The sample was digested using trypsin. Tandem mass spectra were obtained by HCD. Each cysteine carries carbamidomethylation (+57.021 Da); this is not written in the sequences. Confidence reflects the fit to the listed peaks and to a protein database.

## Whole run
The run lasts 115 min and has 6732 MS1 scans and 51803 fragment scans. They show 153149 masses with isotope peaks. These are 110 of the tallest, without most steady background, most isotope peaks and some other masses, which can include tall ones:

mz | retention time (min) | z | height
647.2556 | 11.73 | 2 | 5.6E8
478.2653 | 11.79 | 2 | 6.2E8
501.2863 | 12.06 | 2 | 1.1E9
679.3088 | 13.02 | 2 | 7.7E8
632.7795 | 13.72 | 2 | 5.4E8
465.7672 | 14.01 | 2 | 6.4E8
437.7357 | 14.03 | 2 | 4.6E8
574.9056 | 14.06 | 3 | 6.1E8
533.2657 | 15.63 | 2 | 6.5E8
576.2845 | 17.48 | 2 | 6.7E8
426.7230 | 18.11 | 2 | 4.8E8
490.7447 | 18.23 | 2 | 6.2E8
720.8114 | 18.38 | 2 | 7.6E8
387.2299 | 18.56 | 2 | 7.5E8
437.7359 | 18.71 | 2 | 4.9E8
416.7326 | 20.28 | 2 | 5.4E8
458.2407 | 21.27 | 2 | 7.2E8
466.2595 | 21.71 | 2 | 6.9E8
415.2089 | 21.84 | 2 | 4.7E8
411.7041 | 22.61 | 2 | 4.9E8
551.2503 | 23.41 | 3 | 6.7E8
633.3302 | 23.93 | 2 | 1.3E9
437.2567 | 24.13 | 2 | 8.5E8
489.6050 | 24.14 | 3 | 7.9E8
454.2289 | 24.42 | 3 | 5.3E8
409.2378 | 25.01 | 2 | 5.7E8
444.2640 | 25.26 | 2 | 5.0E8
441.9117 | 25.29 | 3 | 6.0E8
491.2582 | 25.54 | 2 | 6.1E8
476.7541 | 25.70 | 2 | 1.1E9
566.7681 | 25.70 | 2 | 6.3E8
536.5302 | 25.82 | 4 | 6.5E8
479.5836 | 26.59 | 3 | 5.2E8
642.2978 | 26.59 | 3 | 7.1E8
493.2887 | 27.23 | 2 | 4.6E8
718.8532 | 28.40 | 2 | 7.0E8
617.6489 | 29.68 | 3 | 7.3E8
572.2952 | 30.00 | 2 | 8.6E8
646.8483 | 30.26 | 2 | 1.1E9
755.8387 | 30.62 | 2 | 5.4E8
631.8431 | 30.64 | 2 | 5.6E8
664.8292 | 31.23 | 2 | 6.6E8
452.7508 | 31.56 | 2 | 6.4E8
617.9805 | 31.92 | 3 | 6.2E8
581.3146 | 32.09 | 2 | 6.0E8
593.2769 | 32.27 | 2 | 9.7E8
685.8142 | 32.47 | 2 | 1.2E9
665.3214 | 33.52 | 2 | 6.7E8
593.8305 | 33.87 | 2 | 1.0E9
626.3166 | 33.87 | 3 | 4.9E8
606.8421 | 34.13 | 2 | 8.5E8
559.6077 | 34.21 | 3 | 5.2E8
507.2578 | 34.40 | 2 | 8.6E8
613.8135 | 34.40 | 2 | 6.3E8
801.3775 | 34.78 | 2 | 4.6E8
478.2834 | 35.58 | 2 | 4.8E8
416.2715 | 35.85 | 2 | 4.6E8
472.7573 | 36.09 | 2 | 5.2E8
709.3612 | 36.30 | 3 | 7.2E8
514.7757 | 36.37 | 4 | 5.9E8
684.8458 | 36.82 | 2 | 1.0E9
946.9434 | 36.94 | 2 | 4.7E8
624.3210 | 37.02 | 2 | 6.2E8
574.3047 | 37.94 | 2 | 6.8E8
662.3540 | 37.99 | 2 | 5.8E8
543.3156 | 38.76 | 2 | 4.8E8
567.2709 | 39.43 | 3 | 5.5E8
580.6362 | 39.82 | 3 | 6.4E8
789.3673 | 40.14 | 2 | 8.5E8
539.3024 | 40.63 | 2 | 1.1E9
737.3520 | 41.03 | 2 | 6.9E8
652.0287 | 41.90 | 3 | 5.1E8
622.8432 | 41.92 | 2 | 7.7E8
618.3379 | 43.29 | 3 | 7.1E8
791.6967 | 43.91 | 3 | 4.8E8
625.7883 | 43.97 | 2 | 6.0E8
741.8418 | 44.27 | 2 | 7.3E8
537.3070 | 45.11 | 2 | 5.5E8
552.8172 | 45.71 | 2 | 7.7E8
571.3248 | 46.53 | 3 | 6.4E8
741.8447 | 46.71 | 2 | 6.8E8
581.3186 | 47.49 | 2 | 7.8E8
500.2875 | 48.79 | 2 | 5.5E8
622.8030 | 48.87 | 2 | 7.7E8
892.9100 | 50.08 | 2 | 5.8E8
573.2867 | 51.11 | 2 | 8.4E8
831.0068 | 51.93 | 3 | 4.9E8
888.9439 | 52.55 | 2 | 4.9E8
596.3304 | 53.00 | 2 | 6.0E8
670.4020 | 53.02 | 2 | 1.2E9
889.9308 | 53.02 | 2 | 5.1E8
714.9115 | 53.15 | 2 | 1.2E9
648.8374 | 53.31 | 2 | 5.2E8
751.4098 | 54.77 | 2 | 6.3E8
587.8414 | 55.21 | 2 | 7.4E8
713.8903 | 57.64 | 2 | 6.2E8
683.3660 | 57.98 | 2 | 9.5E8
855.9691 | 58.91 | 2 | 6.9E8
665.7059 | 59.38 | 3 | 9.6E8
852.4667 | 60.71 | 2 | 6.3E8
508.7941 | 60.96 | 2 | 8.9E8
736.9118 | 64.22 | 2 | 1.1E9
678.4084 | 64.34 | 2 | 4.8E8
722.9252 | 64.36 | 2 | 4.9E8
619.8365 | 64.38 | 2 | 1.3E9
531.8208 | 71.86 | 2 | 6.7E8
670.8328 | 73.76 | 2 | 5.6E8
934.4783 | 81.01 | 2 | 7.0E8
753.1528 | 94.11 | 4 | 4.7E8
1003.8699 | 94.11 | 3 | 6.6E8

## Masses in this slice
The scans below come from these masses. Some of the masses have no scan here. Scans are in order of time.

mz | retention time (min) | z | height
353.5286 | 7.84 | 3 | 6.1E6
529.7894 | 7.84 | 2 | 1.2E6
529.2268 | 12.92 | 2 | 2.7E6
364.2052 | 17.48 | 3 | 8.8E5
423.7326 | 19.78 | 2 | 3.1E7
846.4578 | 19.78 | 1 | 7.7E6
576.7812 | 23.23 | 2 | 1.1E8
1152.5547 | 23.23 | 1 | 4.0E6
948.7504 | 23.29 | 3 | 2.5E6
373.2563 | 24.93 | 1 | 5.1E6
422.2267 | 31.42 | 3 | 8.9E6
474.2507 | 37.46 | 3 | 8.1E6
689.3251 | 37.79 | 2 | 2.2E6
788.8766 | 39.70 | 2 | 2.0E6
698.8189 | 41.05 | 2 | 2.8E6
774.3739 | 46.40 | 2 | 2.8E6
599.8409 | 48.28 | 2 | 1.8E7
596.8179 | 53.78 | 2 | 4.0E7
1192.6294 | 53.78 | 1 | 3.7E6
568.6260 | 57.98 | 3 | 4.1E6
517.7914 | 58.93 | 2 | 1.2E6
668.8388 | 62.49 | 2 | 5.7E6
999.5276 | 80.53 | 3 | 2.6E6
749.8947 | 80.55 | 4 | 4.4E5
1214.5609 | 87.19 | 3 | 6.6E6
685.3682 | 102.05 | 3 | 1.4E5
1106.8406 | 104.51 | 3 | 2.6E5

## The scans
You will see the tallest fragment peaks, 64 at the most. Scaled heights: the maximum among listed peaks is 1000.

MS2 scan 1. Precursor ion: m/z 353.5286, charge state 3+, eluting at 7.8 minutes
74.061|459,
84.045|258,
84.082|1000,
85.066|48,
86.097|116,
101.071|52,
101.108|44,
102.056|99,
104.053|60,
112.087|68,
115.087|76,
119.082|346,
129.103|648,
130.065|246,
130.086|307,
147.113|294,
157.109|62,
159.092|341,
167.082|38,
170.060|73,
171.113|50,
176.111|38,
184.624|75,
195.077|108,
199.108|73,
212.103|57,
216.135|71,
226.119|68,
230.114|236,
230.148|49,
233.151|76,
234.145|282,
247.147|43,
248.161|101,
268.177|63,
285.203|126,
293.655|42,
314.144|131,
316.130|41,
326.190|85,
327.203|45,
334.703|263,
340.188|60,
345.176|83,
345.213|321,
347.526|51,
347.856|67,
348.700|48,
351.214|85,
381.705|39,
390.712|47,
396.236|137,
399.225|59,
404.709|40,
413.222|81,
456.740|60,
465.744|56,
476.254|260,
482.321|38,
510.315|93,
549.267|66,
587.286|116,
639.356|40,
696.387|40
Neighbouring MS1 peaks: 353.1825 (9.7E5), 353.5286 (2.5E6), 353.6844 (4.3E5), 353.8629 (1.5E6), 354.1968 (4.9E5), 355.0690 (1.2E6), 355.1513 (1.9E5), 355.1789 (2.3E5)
First choice: RKPQWESK, probability 0.90
Identified fragments: 74.06 [y1²⁺]; 84.05 [imm(E-H2O)]; 84.08 [imm(K-NH3)]; 101.07 [imm(Q)]; 101.11 [imm(K)]; 102.06 [imm(E)]; 112.09 [imm(R-NH3)]; 129.10 [y1-H2O]; 130.09 [y1-NH3]; 147.11 [y1]; 159.09 [imm(W)]; 216.14 [y2-H2O]; 234.15 [y2]; 247.15 [b4-NH3²⁺]; 268.18 [b2-NH3]; 285.20 [b2]; 340.19 [b5-NH3²⁺]; 345.18 [y3-H2O]; 347.53 [precursor-H2O³⁺]; 347.86 [precursor-NH3³⁺]; 348.70 [b5²⁺]; 404.71 [b6-NH3²⁺]; 413.22 [b6²⁺]; 456.74 [b7²⁺]; 482.32 [a4]; 510.32 [b4]; 549.27 [y4]

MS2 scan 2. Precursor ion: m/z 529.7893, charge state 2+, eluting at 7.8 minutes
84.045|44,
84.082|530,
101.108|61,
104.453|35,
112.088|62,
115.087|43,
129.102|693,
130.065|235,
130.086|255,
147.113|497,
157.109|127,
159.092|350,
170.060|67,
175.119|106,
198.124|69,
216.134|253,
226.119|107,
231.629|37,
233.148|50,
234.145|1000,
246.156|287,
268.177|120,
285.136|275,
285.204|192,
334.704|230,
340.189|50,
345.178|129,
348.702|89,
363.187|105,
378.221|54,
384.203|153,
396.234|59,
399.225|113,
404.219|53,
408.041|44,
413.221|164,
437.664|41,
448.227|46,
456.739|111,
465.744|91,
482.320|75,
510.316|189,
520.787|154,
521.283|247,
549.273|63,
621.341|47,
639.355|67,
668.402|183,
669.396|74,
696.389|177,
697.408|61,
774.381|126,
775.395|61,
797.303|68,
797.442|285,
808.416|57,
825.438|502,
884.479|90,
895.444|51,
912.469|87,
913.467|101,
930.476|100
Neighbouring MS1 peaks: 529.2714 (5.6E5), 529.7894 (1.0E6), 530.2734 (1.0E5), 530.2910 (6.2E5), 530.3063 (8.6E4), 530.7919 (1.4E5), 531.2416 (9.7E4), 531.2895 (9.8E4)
Same neutral mass as scan 1, at another charge and at about the same time. The peaks in common include that scan's b2, b4, b5²⁺, b6²⁺, b7²⁺, y1, y2 and y4.
First choice: RKPQWESK, probability 0.90
Identified fragments: 84.05 [imm(E-H2O)]; 84.08 [imm(K-NH3)]; 101.11 [imm(K)]; 112.09 [imm(R-NH3)]; 129.10 [y1-H2O]; 130.09 [y1-NH3]; 147.11 [y1]; 159.09 [imm(W)]; 198.12 [internal-PQ-CO]; 216.13 [y2-H2O]; 226.12 [internal-PQ]; 234.15 [y2]; 268.18 [b2-NH3]; 285.20 [b2]; 340.19 [b5-NH3²⁺]; 345.18 [y3-H2O]; 348.70 [b5²⁺]; 363.19 [y3]; 404.22 [b6-H2O²⁺]; 413.22 [b6²⁺]; 448.23 [b7-NH3²⁺]; 456.74 [b7²⁺]; 482.32 [a4]; 510.32 [b4]; 520.79 [precursor-H2O²⁺]; 521.28 [precursor-NH3²⁺]; 549.27 [y4]; 668.40 [a5]; 696.39 [b5]; 774.38 [y6]; 797.44 [a6]; 808.42 [b6-NH3]; 825.44 [b6]; 884.48 [a7]; 895.44 [b7-NH3]; 912.47 [b7]; 913.47 [b7 M+1]

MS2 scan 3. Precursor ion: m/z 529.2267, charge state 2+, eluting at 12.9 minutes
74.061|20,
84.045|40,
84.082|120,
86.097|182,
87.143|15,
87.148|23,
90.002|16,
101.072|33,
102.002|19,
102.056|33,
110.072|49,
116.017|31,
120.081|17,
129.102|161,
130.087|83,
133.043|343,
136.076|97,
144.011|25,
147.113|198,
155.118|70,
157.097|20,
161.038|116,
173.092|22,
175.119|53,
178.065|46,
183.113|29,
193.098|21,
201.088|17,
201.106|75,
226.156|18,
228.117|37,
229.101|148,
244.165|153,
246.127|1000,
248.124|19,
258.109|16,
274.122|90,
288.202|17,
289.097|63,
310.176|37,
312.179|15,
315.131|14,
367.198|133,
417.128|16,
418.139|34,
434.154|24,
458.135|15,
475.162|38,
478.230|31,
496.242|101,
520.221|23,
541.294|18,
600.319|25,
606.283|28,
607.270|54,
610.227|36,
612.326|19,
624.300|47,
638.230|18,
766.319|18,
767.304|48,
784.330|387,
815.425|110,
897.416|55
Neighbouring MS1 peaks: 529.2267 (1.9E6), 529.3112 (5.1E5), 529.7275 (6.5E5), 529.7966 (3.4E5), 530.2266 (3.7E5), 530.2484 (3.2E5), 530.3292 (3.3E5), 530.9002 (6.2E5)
First choice: CICQEGYK, probability 0.99
Identified fragments: 84.05 [imm(E-H2O)]; 84.08 [imm(K-NH3)]; 86.10 [imm(L/I)]; 101.07 [imm(Q)]; 102.06 [imm(E)]; 129.10 [y1-H2O]; 130.09 [y1-NH3]; 133.04 [a1]; 136.08 [imm(Y)]; 147.11 [y1]; 246.13 [a2]; 258.11 [internal-QE]; 274.12 [b2]; 289.10 [internal-CQ]; 310.18 [y2]; 315.13 [internal-QEG]; 367.20 [y3]; 418.14 [internal-CQE]; 434.15 [b3]; 475.16 [internal-CQEG]; 478.23 [y4-H2O]; 496.24 [y4]; 520.22 [precursor-H2O²⁺]; 606.28 [y5-H2O]; 607.27 [y5-NH3]; 624.30 [y5]; 766.32 [y6-H2O]; 767.30 [y6-NH3]; 784.33 [y6]; 897.42 [y7]

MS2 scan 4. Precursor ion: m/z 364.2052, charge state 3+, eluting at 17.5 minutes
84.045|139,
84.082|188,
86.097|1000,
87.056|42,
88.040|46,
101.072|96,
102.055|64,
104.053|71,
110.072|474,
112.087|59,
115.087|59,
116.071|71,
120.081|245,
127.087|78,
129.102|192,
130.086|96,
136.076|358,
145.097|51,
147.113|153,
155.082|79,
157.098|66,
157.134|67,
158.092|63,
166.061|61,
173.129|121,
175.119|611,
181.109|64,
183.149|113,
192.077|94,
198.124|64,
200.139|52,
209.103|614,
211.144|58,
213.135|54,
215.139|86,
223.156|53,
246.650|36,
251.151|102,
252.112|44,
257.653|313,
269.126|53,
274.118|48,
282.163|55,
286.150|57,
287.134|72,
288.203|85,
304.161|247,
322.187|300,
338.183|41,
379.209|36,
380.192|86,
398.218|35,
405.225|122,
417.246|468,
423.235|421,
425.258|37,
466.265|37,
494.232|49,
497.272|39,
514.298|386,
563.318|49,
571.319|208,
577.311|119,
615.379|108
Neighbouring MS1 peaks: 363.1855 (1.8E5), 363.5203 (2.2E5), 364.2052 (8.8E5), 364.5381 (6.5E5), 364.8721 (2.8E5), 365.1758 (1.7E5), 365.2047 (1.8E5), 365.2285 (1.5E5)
First choice: AHITPGPLER, probability 0.99
Identified fragments: 84.05 [imm(E-H2O)]; 86.10 [imm(L/I)]; 102.06 [imm(E)]; 110.07 [imm(H)]; 112.09 [imm(R-NH3)]; 127.09 [internal-PG-CO]; 155.08 [internal-PG]; 158.09 [y1-NH3]; 175.12 [y1]; 181.11 [a2]; 183.15 [internal-PL-CO]; 209.10 [b2]; 211.14 [internal-PL]; 215.14 [internal-IT]; 223.16 [internal-HI-CO]; 251.15 [internal-HI]; 257.65 [y4²⁺]; 286.15 [y2-H2O]; 287.13 [y2-NH3]; 304.16 [y2]; 322.19 [b3]; 405.23 [b4-H2O]; 417.25 [y3]; 423.24 [b4]; 497.27 [y4-NH3]; 514.30 [y4]; 571.32 [y5]; 577.31 [b6]

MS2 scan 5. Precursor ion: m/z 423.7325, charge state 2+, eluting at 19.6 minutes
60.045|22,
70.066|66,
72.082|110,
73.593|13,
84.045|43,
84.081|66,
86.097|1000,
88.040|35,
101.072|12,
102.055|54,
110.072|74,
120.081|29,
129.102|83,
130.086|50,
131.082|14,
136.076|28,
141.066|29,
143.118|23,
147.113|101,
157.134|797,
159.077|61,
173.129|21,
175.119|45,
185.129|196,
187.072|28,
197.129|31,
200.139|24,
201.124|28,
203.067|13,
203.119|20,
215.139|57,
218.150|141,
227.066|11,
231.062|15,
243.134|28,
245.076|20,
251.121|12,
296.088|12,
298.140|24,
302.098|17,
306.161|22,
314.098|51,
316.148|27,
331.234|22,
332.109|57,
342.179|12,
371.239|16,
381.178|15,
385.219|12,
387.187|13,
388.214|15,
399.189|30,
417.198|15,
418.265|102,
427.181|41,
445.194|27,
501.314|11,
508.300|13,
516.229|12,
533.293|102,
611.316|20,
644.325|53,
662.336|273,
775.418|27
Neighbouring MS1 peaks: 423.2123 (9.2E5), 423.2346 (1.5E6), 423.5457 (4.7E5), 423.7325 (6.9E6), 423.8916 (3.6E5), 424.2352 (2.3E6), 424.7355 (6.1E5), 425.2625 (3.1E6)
First choice: ALEDSLAK, probability 0.99
Identified fragments: 60.05 [imm(S)]; 84.05 [imm(E-H2O)]; 84.08 [imm(K-NH3)]; 86.10 [imm(L/I)]; 88.04 [imm(D)]; 102.06 [imm(E)]; 129.10 [y1-H2O]; 130.09 [y1-NH3]; 147.11 [y1]; 157.13 [a2]; 185.13 [b2]; 200.14 [y2-H2O]; 201.12 [y2-NH3]; 203.07 [internal-DS]; 215.14 [internal-LE-CO]; 218.15 [y2]; 227.07 [internal-ED-H2O]; 243.13 [internal-LE]; 245.08 [internal-ED]; 298.14 [internal-DSL-H2O]; 314.10 [internal-EDS-H2O]; 316.15 [internal-DSL]; 331.23 [y3]; 332.11 [internal-EDS]; 387.19 [internal-DSLA]; 388.21 [y7²⁺]; 418.27 [y4]; 445.19 [internal-LEDS]; 516.23 [b5]; 533.29 [y5]; 644.33 [y6-H2O]; 662.34 [y6]; 775.42 [y7]

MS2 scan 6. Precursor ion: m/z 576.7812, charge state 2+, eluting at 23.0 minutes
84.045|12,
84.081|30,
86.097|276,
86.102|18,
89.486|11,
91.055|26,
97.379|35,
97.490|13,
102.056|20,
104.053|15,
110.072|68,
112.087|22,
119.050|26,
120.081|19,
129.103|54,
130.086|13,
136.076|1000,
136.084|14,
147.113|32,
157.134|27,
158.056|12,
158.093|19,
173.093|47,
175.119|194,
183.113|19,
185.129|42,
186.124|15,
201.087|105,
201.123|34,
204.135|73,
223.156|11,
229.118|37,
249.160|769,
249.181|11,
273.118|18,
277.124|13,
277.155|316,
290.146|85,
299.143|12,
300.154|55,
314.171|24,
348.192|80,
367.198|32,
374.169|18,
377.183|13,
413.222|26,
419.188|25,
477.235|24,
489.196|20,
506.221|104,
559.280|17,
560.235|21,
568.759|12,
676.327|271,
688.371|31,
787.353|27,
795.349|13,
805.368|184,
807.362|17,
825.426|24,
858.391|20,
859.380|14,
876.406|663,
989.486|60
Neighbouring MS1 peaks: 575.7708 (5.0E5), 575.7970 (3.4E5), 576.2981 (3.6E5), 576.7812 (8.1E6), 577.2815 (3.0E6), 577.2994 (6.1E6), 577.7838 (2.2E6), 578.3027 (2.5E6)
First choice: YLAEVASEDR, probability 0.99
Identified fragments: 84.05 [imm(E-H2O)]; 86.10 [imm(L/I)]; 102.06 [imm(E)]; 112.09 [imm(R-NH3)]; 136.08 [imm(Y)]; 157.13 [internal-LA-CO]; 158.09 [y1-NH3]; 173.09 [internal-AE-CO]; 175.12 [y1]; 185.13 [internal-LA]; 201.09 [internal-AE]; 201.12 [internal-EV-CO]; 229.12 [internal-EV]; 249.16 [a2]; 273.12 [y2-NH3]; 277.16 [b2]; 290.15 [y2]; 300.15 [internal-AEV]; 314.17 [internal-LAE]; 348.19 [b3]; 419.19 [y3]; 477.24 [b4]; 489.20 [y4-NH3]; 506.22 [y4]; 560.24 [y5-NH3]; 676.33 [y6]; 787.35 [y7-H2O]; 805.37 [y7]; 858.39 [y8-H2O]; 859.38 [y8-NH3]; 876.41 [y8]; 989.49 [y9]

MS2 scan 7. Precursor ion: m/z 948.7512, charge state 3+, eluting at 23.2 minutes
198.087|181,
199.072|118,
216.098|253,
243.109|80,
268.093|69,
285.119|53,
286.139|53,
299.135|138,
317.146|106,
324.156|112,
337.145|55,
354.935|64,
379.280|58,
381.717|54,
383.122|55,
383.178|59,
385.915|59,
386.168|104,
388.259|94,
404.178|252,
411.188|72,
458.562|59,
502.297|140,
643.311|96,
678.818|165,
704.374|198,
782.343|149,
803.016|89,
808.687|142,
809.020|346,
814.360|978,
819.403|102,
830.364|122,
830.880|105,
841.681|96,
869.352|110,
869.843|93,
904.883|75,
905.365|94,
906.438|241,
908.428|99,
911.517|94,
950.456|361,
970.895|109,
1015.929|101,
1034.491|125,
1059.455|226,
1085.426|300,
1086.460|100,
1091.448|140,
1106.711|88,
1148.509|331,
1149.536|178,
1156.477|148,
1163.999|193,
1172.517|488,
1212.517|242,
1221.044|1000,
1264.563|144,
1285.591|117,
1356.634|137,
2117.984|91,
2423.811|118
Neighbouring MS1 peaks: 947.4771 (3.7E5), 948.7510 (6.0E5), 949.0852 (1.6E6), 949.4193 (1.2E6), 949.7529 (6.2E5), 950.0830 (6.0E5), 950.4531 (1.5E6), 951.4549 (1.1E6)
First choice: TSQSPPESNQETSDAHNQSDAMNQLK, probability 0.99
Identified fragments: 198.09 [internal-SQ-H2O]; 216.10 [internal-SQ]; 243.11 [internal-NQ]; 299.14 [b3-H2O]; 317.15 [b3]; 324.16 [internal-PPE]; 386.17 [b4-H2O]; 388.26 [y3]; 404.18 [b4]; 411.19 [internal-SPPE]; 502.30 [y4]; 643.31 [y11²⁺]; 678.82 [y12²⁺]; 704.37 [y6]; 814.36 [b8]; 819.40 [y7]; 830.36 [y15²⁺]; 906.44 [y8]; 1015.93 [y18²⁺]; 1034.49 [y9]; 1059.46 [y19²⁺]; 1164.00 [y21-NH3²⁺]; 1172.52 [y21²⁺]; 1212.52 [y22-NH3²⁺]; 1221.04 [y22²⁺]; 1264.56 [y23²⁺]; 1285.59 [y11]; 1356.63 [y12]

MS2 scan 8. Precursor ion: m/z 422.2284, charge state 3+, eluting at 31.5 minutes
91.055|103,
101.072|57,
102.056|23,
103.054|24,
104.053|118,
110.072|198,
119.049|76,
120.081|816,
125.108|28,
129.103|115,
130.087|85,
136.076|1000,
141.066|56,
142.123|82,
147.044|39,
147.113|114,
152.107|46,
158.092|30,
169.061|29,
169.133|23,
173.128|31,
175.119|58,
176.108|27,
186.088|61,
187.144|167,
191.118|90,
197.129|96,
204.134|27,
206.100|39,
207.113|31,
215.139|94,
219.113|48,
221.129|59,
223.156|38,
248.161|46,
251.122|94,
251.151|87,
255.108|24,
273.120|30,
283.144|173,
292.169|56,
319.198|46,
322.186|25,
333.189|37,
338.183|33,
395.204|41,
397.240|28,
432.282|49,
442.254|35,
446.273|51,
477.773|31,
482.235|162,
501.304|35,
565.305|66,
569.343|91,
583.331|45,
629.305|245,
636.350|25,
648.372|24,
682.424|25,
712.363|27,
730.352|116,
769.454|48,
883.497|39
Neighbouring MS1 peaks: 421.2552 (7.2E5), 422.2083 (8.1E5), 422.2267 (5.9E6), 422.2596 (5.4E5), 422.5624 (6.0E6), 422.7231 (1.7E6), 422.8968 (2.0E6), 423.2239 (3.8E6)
First choice: YFANSIHLATK, probability 0.99
Identified fragments: 110.07 [imm(H)]; 120.08 [imm(F)]; 129.10 [y1-H2O]; 130.09 [y1-NH3]; 136.08 [imm(Y)]; 147.11 [y1]; 158.09 [internal-AN-CO]; 186.09 [internal-AN]; 191.12 [internal-FA-CO]; 219.11 [internal-FA]; 223.16 [internal-IH-CO]; 248.16 [y2]; 251.15 [internal-IH]; 255.11 [internal-ANS-H2O]; 273.12 [internal-ANS]; 283.14 [a2]; 319.20 [y3]; 322.19 [internal-HLA]; 338.18 [internal-SIH]; 432.28 [y4]; 442.25 [y8²⁺]; 477.77 [y9²⁺]; 569.34 [y5]; 682.42 [y6]; 769.45 [y7]; 883.50 [y8]
Further peaks fit a co-eluting peptide: LTFSYGR (2+, m/z 422.22): 175.12 [y1]; 215.14 [b2]; 395.20 [y3]; 482.24 [y4]; 629.31 [y5]; 730.35 [y6]

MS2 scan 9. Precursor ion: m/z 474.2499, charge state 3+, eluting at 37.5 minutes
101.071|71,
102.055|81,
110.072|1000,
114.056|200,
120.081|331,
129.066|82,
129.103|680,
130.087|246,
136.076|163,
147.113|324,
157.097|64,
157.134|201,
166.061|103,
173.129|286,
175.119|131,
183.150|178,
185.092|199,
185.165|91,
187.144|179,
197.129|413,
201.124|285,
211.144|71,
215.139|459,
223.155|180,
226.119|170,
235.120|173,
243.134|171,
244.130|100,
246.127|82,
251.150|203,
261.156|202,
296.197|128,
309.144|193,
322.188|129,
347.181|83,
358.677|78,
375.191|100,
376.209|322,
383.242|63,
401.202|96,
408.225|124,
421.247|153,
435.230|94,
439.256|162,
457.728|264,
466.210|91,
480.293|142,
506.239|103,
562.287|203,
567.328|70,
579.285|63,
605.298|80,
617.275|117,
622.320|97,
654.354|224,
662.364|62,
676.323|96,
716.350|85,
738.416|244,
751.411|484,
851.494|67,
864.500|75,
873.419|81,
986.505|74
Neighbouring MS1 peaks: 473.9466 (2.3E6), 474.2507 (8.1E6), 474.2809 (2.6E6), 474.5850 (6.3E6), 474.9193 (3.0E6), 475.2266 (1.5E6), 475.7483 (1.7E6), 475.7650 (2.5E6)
First choice: (+42.01)-AAIHINHDVFNK, probability 0.99
Identified fragments: 110.07 [imm(H)]; 114.06 [b1]; 120.08 [imm(F)]; 129.10 [y1-H2O]; 130.09 [y1-NH3]; 147.11 [y1]; 157.10 [a2]; 185.09 [b2]; 244.13 [y2-NH3]; 261.16 [y2]; 322.19 [internal-AIH]; 375.19 [y9³⁺]; 408.23 [y3]; 457.73 [b8²⁺]; 562.29 [y9²⁺]; 605.30 [y5-NH3]; 622.32 [y5]; 662.36 [b6]; 873.42 [y7]; 986.51 [y8]

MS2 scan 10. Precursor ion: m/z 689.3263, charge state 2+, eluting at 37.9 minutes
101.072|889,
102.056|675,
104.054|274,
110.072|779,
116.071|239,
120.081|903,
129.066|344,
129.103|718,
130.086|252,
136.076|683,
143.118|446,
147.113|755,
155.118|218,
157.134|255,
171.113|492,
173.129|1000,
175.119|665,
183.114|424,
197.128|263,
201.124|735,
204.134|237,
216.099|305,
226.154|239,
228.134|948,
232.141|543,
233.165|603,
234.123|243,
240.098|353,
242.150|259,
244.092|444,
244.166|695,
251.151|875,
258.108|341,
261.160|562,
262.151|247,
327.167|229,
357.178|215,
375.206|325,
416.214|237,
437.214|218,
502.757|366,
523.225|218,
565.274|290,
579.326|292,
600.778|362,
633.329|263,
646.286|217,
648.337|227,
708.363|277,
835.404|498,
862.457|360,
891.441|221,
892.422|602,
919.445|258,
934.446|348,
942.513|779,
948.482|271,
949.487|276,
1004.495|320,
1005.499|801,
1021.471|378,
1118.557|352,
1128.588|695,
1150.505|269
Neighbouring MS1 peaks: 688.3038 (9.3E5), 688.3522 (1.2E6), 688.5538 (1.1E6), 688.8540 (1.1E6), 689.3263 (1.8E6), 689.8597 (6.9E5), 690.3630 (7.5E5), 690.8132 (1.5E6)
First choice: INEESGMIEMPK, probability 0.99
Identified fragments: 102.06 [imm(E)]; 104.05 [imm(M)]; 129.10 [y1-H2O]; 130.09 [y1-NH3]; 147.11 [y1]; 226.15 [y2-H2O]; 228.13 [b2]; 244.17 [y2]; 357.18 [b3]; 375.21 [y3]; 892.42 [y8]; 1021.47 [y9]; 1150.51 [y10]

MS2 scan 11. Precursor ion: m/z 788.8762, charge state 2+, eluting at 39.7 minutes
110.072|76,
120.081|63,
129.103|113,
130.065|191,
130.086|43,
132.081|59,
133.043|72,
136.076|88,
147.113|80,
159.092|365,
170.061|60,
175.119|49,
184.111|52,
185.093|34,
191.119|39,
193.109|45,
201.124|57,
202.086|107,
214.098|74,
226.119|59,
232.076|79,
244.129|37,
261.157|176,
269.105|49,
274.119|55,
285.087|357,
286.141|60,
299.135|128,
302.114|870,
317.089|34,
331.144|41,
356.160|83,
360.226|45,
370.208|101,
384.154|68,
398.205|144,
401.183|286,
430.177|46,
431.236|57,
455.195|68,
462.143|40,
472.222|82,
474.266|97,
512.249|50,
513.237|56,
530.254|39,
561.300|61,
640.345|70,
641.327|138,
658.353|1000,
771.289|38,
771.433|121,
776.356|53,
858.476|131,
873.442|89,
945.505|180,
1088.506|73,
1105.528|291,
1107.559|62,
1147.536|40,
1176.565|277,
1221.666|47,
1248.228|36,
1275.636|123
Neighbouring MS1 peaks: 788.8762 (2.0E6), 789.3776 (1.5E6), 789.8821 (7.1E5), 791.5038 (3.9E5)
First choice: WDVACSSLPSNVNK, probability 0.99
Identified fragments: 129.10 [y1-H2O]; 130.09 [y1-NH3]; 133.04 [imm(C(cam))]; 147.11 [y1]; 159.09 [imm(W)]; 185.09 [internal-PS]; 201.12 [internal-SL]; 232.08 [internal-AC]; 244.13 [y2-NH3]; 261.16 [y2]; 274.12 [a2]; 286.14 [internal-DVA]; 299.14 [internal-PSN]; 302.11 [b2]; 331.14 [internal-VAC]; 360.23 [y3]; 398.21 [internal-PSNV]; 401.18 [b3]; 472.22 [b4]; 474.27 [y4]; 512.25 [internal-PSNVN]; 561.30 [y5]; 640.35 [y6-H2O]; 641.33 [y6-NH3]; 658.35 [y6]; 771.43 [y7]; 858.48 [y8]; 945.51 [y9]; 1088.51 [y10-NH3]; 1105.53 [y10]; 1176.57 [y11]; 1275.64 [y12]

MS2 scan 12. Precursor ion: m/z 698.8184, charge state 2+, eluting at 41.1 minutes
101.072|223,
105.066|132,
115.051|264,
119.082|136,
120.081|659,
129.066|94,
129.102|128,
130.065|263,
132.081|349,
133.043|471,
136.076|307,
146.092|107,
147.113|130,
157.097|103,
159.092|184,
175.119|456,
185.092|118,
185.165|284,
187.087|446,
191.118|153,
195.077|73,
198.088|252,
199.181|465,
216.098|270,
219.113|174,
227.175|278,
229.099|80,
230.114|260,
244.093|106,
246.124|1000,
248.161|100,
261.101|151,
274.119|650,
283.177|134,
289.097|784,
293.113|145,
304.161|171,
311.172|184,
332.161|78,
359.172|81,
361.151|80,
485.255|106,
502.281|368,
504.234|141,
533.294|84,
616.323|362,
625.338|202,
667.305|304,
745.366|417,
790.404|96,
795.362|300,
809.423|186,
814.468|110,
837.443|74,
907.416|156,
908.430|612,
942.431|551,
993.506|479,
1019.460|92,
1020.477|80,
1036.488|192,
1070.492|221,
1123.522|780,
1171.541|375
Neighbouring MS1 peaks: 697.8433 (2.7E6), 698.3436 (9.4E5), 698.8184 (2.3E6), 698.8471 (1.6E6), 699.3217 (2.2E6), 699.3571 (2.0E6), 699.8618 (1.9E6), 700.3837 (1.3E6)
First choice: SWSQYENPMVR, probability 0.99
Identified fragments: 101.07 [imm(Q)]; 136.08 [imm(Y)]; 159.09 [imm(W)]; 175.12 [y1]; 246.12 [a2]; 274.12 [b2]; 361.15 [b3]; 485.26 [y4-NH3]; 502.28 [y4]; 616.32 [y5]; 745.37 [y6]; 908.43 [y7]; 1019.46 [y8-NH3]; 1036.49 [y8]; 1123.52 [y9]
Further peaks fit a co-eluting peptide: LLTQFQYAEER (2+, m/z 699.36): 227.18 [b2]; 304.16 [y2]; 667.31 [y5]; 795.36 [y6]; 942.43 [y7]; 1070.49 [y8]; 1171.54 [y9]

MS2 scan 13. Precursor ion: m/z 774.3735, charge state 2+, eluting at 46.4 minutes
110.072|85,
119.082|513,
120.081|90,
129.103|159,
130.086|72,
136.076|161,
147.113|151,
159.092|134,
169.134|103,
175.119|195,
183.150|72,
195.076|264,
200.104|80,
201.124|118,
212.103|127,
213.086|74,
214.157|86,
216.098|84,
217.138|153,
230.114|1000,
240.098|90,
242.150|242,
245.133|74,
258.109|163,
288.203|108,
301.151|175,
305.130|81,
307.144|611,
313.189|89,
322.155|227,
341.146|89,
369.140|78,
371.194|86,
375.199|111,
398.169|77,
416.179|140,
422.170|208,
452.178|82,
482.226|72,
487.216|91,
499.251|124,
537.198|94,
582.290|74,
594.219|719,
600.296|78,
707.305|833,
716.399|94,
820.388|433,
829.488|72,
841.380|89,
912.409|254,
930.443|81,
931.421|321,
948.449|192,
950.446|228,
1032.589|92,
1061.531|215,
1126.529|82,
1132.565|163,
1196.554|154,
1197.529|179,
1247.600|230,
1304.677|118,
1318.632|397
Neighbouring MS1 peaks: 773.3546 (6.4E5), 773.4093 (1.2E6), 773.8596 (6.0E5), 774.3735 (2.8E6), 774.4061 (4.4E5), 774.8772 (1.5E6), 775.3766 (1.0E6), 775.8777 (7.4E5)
First choice: TQADALQILGDDCK, probability 0.99
Identified fragments: 129.10 [y1-H2O]; 130.09 [y1-NH3]; 147.11 [y1]; 200.10 [internal-QA]; 212.10 [b2-H2O]; 213.09 [b2-NH3]; 214.16 [internal-LQ-CO]; 230.11 [b2]; 242.15 [internal-LQ]; 258.11 [internal-ADA]; 301.15 [b3]; 307.14 [y2]; 313.19 [internal-ALQ]; 371.19 [internal-ADAL]; 398.17 [b4-H2O]; 416.18 [b4]; 422.17 [y3]; 487.22 [b5]; 537.20 [y4]; 582.29 [b6-H2O]; 594.22 [y5]; 600.30 [b6]; 707.31 [y6]; 820.39 [y7]; 930.44 [y8-H2O]; 931.42 [y8-NH3]; 948.45 [y8]; 1061.53 [y9]; 1132.57 [y10]; 1247.60 [y11]; 1318.63 [y12]

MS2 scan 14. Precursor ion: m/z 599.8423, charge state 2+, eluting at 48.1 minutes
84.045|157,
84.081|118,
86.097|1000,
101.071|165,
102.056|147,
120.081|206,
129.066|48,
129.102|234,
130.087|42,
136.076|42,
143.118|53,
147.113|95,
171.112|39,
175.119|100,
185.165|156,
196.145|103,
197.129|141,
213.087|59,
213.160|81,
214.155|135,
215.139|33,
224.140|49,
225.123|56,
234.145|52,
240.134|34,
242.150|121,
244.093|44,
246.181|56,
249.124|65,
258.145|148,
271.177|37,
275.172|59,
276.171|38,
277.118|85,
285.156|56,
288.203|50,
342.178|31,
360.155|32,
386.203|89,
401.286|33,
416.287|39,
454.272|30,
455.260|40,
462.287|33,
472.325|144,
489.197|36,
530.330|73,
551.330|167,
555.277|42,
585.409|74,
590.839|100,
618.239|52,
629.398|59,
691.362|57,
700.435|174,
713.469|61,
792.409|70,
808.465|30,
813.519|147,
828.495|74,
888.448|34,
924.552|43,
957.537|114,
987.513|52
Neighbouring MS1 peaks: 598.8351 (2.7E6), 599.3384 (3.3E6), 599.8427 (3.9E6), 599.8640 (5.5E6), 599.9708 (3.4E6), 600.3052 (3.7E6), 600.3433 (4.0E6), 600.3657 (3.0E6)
First choice: QLEDQIAILR, probability 0.99
Identified fragments: 84.05 [imm(E-H2O)]; 86.10 [imm(L/I)]; 101.07 [a1]; 102.06 [imm(E)]; 175.12 [y1]; 214.16 [a2]; 224.14 [b2-H2O]; 225.12 [b2-NH3]; 242.15 [b2]; 271.18 [y2-NH3]; 288.20 [y2]; 401.29 [y3]; 472.33 [y4]; 585.41 [y5]; 590.84 [precursor-H2O²⁺]; 713.47 [y6]; 828.50 [y7]; 957.54 [y8]
Further peaks fit a co-eluting peptide: SGLQIAVNGLVK (2+, m/z 599.86): 147.11 [y1]; 246.18 [y2]; 258.15 [b3]; 386.20 [b4]; 416.29 [y4]; 530.33 [y5]; 629.40 [y6]; 700.44 [y7]; 813.52 [y8]

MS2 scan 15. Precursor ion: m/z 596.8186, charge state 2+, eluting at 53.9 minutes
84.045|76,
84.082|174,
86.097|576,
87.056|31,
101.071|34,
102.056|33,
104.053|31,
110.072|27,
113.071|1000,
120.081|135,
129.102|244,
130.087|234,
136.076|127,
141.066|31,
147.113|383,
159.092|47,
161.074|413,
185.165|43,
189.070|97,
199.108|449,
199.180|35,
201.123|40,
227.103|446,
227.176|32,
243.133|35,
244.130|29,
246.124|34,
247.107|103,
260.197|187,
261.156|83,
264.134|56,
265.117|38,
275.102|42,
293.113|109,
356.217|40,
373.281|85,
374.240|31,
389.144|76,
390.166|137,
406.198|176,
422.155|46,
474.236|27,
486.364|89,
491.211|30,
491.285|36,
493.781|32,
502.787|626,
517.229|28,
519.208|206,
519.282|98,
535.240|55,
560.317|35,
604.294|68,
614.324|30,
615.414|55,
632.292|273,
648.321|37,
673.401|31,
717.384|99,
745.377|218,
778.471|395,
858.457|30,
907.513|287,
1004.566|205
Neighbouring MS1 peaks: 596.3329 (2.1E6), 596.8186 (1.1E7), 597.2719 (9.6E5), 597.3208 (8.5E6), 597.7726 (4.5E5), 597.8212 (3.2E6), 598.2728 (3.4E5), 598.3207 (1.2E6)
First choice: GMPEYELLIK, probability 0.99
Identified fragments: 84.05 [imm(E-H2O)]; 84.08 [imm(K-NH3)]; 86.10 [imm(L/I)]; 102.06 [imm(E)]; 104.05 [imm(M)]; 129.10 [y1-H2O]; 130.09 [y1-NH3]; 136.08 [imm(Y)]; 147.11 [y1]; 161.07 [a2]; 189.07 [b2]; 199.11 [internal-PE-CO]; 199.18 [internal-LL-CO]; 227.10 [internal-PE]; 227.18 [internal-LL]; 243.13 [internal-EL]; 260.20 [y2]; 265.12 [internal-EY-CO]; 275.10 [internal-EY-H2O]; 293.11 [internal-EY]; 356.22 [internal-ELL]; 373.28 [y3]; 390.17 [internal-PEY]; 406.20 [internal-YEL]; 422.16 [internal-EYE]; 486.36 [y4]; 493.78 [y8-H2O²⁺]; 502.79 [y8²⁺]; 519.21 [internal-PEYE]; 519.28 [internal-YELL]; 535.24 [internal-EYEL]; 615.41 [y5]; 632.29 [internal-PEYEL]; 745.38 [internal-PEYELL]; 778.47 [y6]; 907.51 [y7]; 1004.57 [y8]

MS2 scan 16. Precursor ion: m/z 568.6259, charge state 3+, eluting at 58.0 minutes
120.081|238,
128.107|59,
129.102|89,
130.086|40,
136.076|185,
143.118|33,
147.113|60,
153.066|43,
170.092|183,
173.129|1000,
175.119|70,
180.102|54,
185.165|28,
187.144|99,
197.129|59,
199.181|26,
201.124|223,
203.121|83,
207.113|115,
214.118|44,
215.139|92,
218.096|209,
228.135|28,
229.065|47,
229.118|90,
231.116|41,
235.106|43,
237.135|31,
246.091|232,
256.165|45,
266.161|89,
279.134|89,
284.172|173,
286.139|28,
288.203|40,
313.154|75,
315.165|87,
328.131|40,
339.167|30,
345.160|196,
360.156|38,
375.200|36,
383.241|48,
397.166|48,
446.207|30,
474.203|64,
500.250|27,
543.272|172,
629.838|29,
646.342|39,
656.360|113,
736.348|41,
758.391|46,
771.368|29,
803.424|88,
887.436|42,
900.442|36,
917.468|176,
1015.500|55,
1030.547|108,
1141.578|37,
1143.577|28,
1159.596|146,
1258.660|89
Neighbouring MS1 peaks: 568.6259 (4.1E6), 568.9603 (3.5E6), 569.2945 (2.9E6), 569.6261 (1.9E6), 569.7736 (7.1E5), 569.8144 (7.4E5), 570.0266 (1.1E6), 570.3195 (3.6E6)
First choice: TVNMVEINFLCVHK, probability 0.99
Identified fragments: 120.08 [imm(F)]; 129.10 [y1-H2O]; 130.09 [y1-NH3]; 147.11 [y1]; 173.13 [a2]; 201.12 [b2]; 203.12 [internal-MV-CO]; 214.12 [internal-VN]; 218.10 [internal-NM-CO]; 228.14 [internal-IN]; 229.12 [internal-VE]; 231.12 [internal-MV]; 237.14 [internal-VH]; 246.09 [internal-NM]; 266.16 [y2-H2O]; 284.17 [y2]; 315.17 [b3]; 345.16 [internal-VNM]; 383.24 [y3]; 397.17 [internal-CVH]; 446.21 [b4]; 474.20 [internal-NMVE]; 543.27 [y4]; 629.84 [y10²⁺]; 656.36 [y5]; 803.42 [y6]; 900.44 [y7-NH3]; 917.47 [y7]; 1030.55 [y8]; 1141.58 [y9-H2O]; 1159.60 [y9]; 1258.66 [y10]

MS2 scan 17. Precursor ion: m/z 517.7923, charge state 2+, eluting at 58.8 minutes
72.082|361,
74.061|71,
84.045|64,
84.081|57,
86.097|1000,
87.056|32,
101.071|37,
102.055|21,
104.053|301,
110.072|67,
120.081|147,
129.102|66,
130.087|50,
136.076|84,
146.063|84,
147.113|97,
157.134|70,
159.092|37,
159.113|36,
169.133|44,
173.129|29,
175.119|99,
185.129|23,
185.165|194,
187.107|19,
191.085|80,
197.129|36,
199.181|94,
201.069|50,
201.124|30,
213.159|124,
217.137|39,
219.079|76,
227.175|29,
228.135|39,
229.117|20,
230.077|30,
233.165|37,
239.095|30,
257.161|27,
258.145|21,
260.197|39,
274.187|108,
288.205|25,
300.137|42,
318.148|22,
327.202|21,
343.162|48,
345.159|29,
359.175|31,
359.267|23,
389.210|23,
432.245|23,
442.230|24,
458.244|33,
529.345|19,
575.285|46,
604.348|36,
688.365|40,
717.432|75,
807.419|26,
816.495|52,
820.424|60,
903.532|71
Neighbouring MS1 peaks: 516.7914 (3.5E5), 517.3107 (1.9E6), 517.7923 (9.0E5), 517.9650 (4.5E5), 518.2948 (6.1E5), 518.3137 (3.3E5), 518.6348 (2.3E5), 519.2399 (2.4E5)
First choice: MSVLNMVLK, probability 0.99
Identified fragments: 72.08 [imm(V)]; 84.08 [imm(K-NH3)]; 86.10 [imm(L/I)]; 87.06 [imm(N)]; 104.05 [imm(M)]; 129.10 [y1-H2O]; 130.09 [y1-NH3]; 147.11 [y1]; 159.11 [internal-SV-CO]; 185.17 [internal-VL-CO]; 187.11 [internal-SV]; 191.09 [a2]; 201.07 [b2-H2O]; 213.16 [internal-VL]; 219.08 [b2]; 228.14 [internal-LN]; 260.20 [y2]; 300.14 [b3-H2O]; 318.15 [b3]; 327.20 [internal-VLN]; 345.16 [internal-NMV]; 359.18 [internal-LNM]; 359.27 [y3]; 458.24 [internal-VLNM]; 604.35 [y5]; 717.43 [y6]; 816.50 [y7]; 903.53 [y8]

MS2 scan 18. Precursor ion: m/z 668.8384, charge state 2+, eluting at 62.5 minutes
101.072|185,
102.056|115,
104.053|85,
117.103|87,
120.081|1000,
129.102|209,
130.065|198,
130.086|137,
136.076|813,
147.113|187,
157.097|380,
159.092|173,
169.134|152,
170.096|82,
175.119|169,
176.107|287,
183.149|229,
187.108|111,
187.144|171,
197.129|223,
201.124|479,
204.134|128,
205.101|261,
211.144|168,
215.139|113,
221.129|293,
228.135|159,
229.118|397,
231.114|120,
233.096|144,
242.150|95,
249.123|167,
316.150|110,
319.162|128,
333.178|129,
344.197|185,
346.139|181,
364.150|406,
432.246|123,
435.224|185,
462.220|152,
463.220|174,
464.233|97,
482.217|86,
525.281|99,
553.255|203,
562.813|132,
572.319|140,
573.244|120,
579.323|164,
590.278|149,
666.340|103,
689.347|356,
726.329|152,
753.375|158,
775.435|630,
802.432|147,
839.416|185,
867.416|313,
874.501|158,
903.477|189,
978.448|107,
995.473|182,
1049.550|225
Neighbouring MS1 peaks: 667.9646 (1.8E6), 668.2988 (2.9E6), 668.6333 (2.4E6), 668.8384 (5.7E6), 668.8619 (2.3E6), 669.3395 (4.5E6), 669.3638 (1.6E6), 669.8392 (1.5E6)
First choice: DLLQNSLACFR, probability 0.99
Identified fragments: 101.07 [imm(Q)]; 120.08 [imm(F)]; 175.12 [y1]; 201.12 [a2]; 229.12 [b2]; 482.22 [y3]; 553.26 [y4]; 666.34 [y5]; 753.38 [y6]; 867.42 [y7]; 978.45 [y8-NH3]; 995.47 [y8]
Further peaks fit a co-eluting peptide: FTDVVPVFLDGK (2+, m/z 668.86): 147.11 [y1]; 204.13 [y2]; 249.12 [b2]; 319.16 [y3]; 364.15 [b3]; 432.25 [y4]; 463.22 [b4]; 775.44 [y7]; 874.50 [y8]

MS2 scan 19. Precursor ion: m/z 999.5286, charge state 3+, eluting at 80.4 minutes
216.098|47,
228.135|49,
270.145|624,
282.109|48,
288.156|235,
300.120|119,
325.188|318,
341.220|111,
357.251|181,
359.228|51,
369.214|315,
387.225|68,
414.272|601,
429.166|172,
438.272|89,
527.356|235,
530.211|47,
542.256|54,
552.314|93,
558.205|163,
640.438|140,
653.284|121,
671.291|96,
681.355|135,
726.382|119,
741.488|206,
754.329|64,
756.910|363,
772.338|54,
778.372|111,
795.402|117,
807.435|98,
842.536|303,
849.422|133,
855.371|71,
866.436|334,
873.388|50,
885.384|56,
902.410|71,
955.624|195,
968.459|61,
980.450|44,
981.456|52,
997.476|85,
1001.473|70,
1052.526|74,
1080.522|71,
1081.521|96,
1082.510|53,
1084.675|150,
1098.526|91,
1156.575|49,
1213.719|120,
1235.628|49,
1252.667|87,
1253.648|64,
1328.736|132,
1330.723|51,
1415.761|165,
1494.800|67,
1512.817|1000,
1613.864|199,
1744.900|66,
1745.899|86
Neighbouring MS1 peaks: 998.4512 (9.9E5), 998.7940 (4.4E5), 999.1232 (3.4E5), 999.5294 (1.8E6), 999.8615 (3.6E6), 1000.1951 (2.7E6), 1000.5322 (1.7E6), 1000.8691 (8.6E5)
First choice: TVSVPVQLNENAMTPSDEELTTLLGPLK, probability 0.99
Identified fragments: 228.14 [internal-VQ]; 270.15 [b3-H2O]; 282.11 [internal-PSD-H2O]; 288.16 [b3]; 300.12 [internal-PSD]; 325.19 [internal-PVQ]; 341.22 [internal-VQL]; 357.25 [y3]; 359.23 [a4]; 369.21 [b4-H2O]; 387.23 [b4]; 414.27 [y4]; 438.27 [internal-PVQL]; 527.36 [y5]; 552.31 [internal-PVQLN]; 558.21 [internal-PSDEE]; 640.44 [y6]; 671.29 [internal-PSDEEL]; 681.36 [internal-PVQLNE]; 741.49 [y7]; 756.91 [y14²⁺]; 807.44 [y15²⁺]; 842.54 [y8]; 955.62 [y9]; 1084.68 [y10]; 1213.72 [y11]; 1235.63 [b12-NH3]; 1252.67 [b12]; 1328.74 [y12]; 1415.76 [y13]; 1494.80 [y14-H2O]; 1512.82 [y14]; 1613.86 [y15]; 1744.90 [y16]; 1745.90 [y16 M+1]

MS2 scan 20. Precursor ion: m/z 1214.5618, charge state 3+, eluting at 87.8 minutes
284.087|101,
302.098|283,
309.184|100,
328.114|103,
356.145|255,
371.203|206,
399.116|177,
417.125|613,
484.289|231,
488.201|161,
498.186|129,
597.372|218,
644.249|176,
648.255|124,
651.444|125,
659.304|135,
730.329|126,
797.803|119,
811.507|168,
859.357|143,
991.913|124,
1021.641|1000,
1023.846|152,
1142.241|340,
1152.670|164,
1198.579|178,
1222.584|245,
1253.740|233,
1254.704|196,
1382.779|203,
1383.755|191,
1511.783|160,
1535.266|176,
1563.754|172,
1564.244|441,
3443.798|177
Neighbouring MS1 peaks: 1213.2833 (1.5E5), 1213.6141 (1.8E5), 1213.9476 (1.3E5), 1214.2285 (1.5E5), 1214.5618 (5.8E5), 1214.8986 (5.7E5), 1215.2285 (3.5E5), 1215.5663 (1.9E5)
First choice: none found

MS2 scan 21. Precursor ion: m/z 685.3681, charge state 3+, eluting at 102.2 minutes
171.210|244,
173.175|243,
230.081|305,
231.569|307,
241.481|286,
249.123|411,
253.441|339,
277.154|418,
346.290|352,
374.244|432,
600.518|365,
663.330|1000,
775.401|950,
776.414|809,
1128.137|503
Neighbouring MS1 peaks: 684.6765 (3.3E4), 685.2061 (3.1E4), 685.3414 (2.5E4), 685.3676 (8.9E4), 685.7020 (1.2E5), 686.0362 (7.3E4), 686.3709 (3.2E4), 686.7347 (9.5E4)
First choice: QDALAYLLAAFTLDSSLNK, probability 0.60
Identified fragments: 249.12 [internal-FT]; 277.15 [internal-YL]; 374.24 [y3]; 663.33 [y6]; 775.40 [b7]; 776.41 [y7]

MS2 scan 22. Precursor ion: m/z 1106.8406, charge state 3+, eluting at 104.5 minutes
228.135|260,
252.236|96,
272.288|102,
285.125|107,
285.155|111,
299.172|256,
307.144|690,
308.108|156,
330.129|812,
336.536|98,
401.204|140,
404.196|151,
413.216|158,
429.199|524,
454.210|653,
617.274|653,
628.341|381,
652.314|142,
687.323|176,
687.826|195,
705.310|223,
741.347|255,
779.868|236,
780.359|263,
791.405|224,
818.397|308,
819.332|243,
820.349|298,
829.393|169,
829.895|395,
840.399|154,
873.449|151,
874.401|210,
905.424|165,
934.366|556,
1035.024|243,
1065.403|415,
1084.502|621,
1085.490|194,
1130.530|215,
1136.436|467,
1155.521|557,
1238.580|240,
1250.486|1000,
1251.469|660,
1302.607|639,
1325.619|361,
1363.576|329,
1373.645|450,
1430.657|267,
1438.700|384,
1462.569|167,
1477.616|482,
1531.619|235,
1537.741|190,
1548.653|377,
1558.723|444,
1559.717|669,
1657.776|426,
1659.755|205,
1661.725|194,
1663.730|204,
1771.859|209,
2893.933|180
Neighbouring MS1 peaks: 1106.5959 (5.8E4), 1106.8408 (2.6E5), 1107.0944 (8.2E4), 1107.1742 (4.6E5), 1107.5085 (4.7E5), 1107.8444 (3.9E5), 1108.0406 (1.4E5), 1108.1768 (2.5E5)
First choice: DVDVFEIHEAFAGQVLANLNAMDSDYFCK, probability 0.99
Identified fragments: 228.14 [internal-QV]; 285.16 [internal-GQV]; 299.17 [internal-LAN]; 307.14 [y2]; 308.11 [internal-FC]; 330.13 [b3]; 401.20 [a4]; 404.20 [internal-FAGQ]; 413.22 [internal-ANLN]; 429.20 [b4]; 454.21 [y3]; 617.27 [y4]; 687.32 [b12²⁺]; 687.83 [b12²⁺ M+1]; 705.31 [b6]; 779.87 [b14²⁺]; 818.40 [b7]; 819.33 [y6]; 829.39 [b15²⁺]; 934.37 [y7]; 1035.02 [b19²⁺]; 1065.40 [y8]; 1084.50 [b9]; 1136.44 [y9]; 1155.52 [b10]; 1250.49 [y10]; 1302.61 [b11]; 1363.58 [y11]; 1373.65 [b12]; 1430.66 [b13]; 1477.62 [y12]; 1531.62 [y13-NH3]; 1548.65 [y13]; 1558.72 [b14]; 1559.72 [b14 M+1]; 1657.78 [b15]; 1659.76 [precursor²⁺]; 1661.73 [y14]

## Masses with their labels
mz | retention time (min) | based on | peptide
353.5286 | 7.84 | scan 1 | RKPQWESK
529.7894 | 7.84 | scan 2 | RKPQWESK
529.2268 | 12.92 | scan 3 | CICQEGYK
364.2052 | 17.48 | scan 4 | AHITPGPLER
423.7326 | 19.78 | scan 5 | ALEDSLAK
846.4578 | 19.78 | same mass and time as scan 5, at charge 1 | ALEDSLAK
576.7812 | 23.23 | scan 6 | YLAEVASEDR
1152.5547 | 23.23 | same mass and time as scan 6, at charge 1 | YLAEVASEDR
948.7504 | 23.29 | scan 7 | TSQSPPESNQETSDAHNQSDAMNQLK
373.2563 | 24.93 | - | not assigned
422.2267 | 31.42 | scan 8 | YFANSIHLATK
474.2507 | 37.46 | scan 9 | (+42.01)-AAIHINHDVFNK
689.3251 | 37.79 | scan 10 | INEESGMIEMPK
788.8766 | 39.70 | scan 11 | WDVACSSLPSNVNK
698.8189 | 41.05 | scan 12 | SWSQYENPMVR
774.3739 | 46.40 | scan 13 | TQADALQILGDDCK
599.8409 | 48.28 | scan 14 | QLEDQIAILR
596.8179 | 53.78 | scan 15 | GMPEYELLIK
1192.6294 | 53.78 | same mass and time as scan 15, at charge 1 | GMPEYELLIK
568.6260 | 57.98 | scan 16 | TVNMVEINFLCVHK
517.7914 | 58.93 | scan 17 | MSVLNMVLK
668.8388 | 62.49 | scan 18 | DLLQNSLACFR
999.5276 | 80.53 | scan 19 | TVSVPVQLNENAMTPSDEELTTLLGPLK
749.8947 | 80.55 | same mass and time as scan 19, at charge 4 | TVSVPVQLNENAMTPSDEELTTLLGPLK
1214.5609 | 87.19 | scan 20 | not assigned
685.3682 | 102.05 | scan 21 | QDALAYLLAAFTLDSSLNK (uncertain)
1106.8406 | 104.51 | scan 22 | DVDVFEIHEAFAGQVLANLNAMDSDYFCK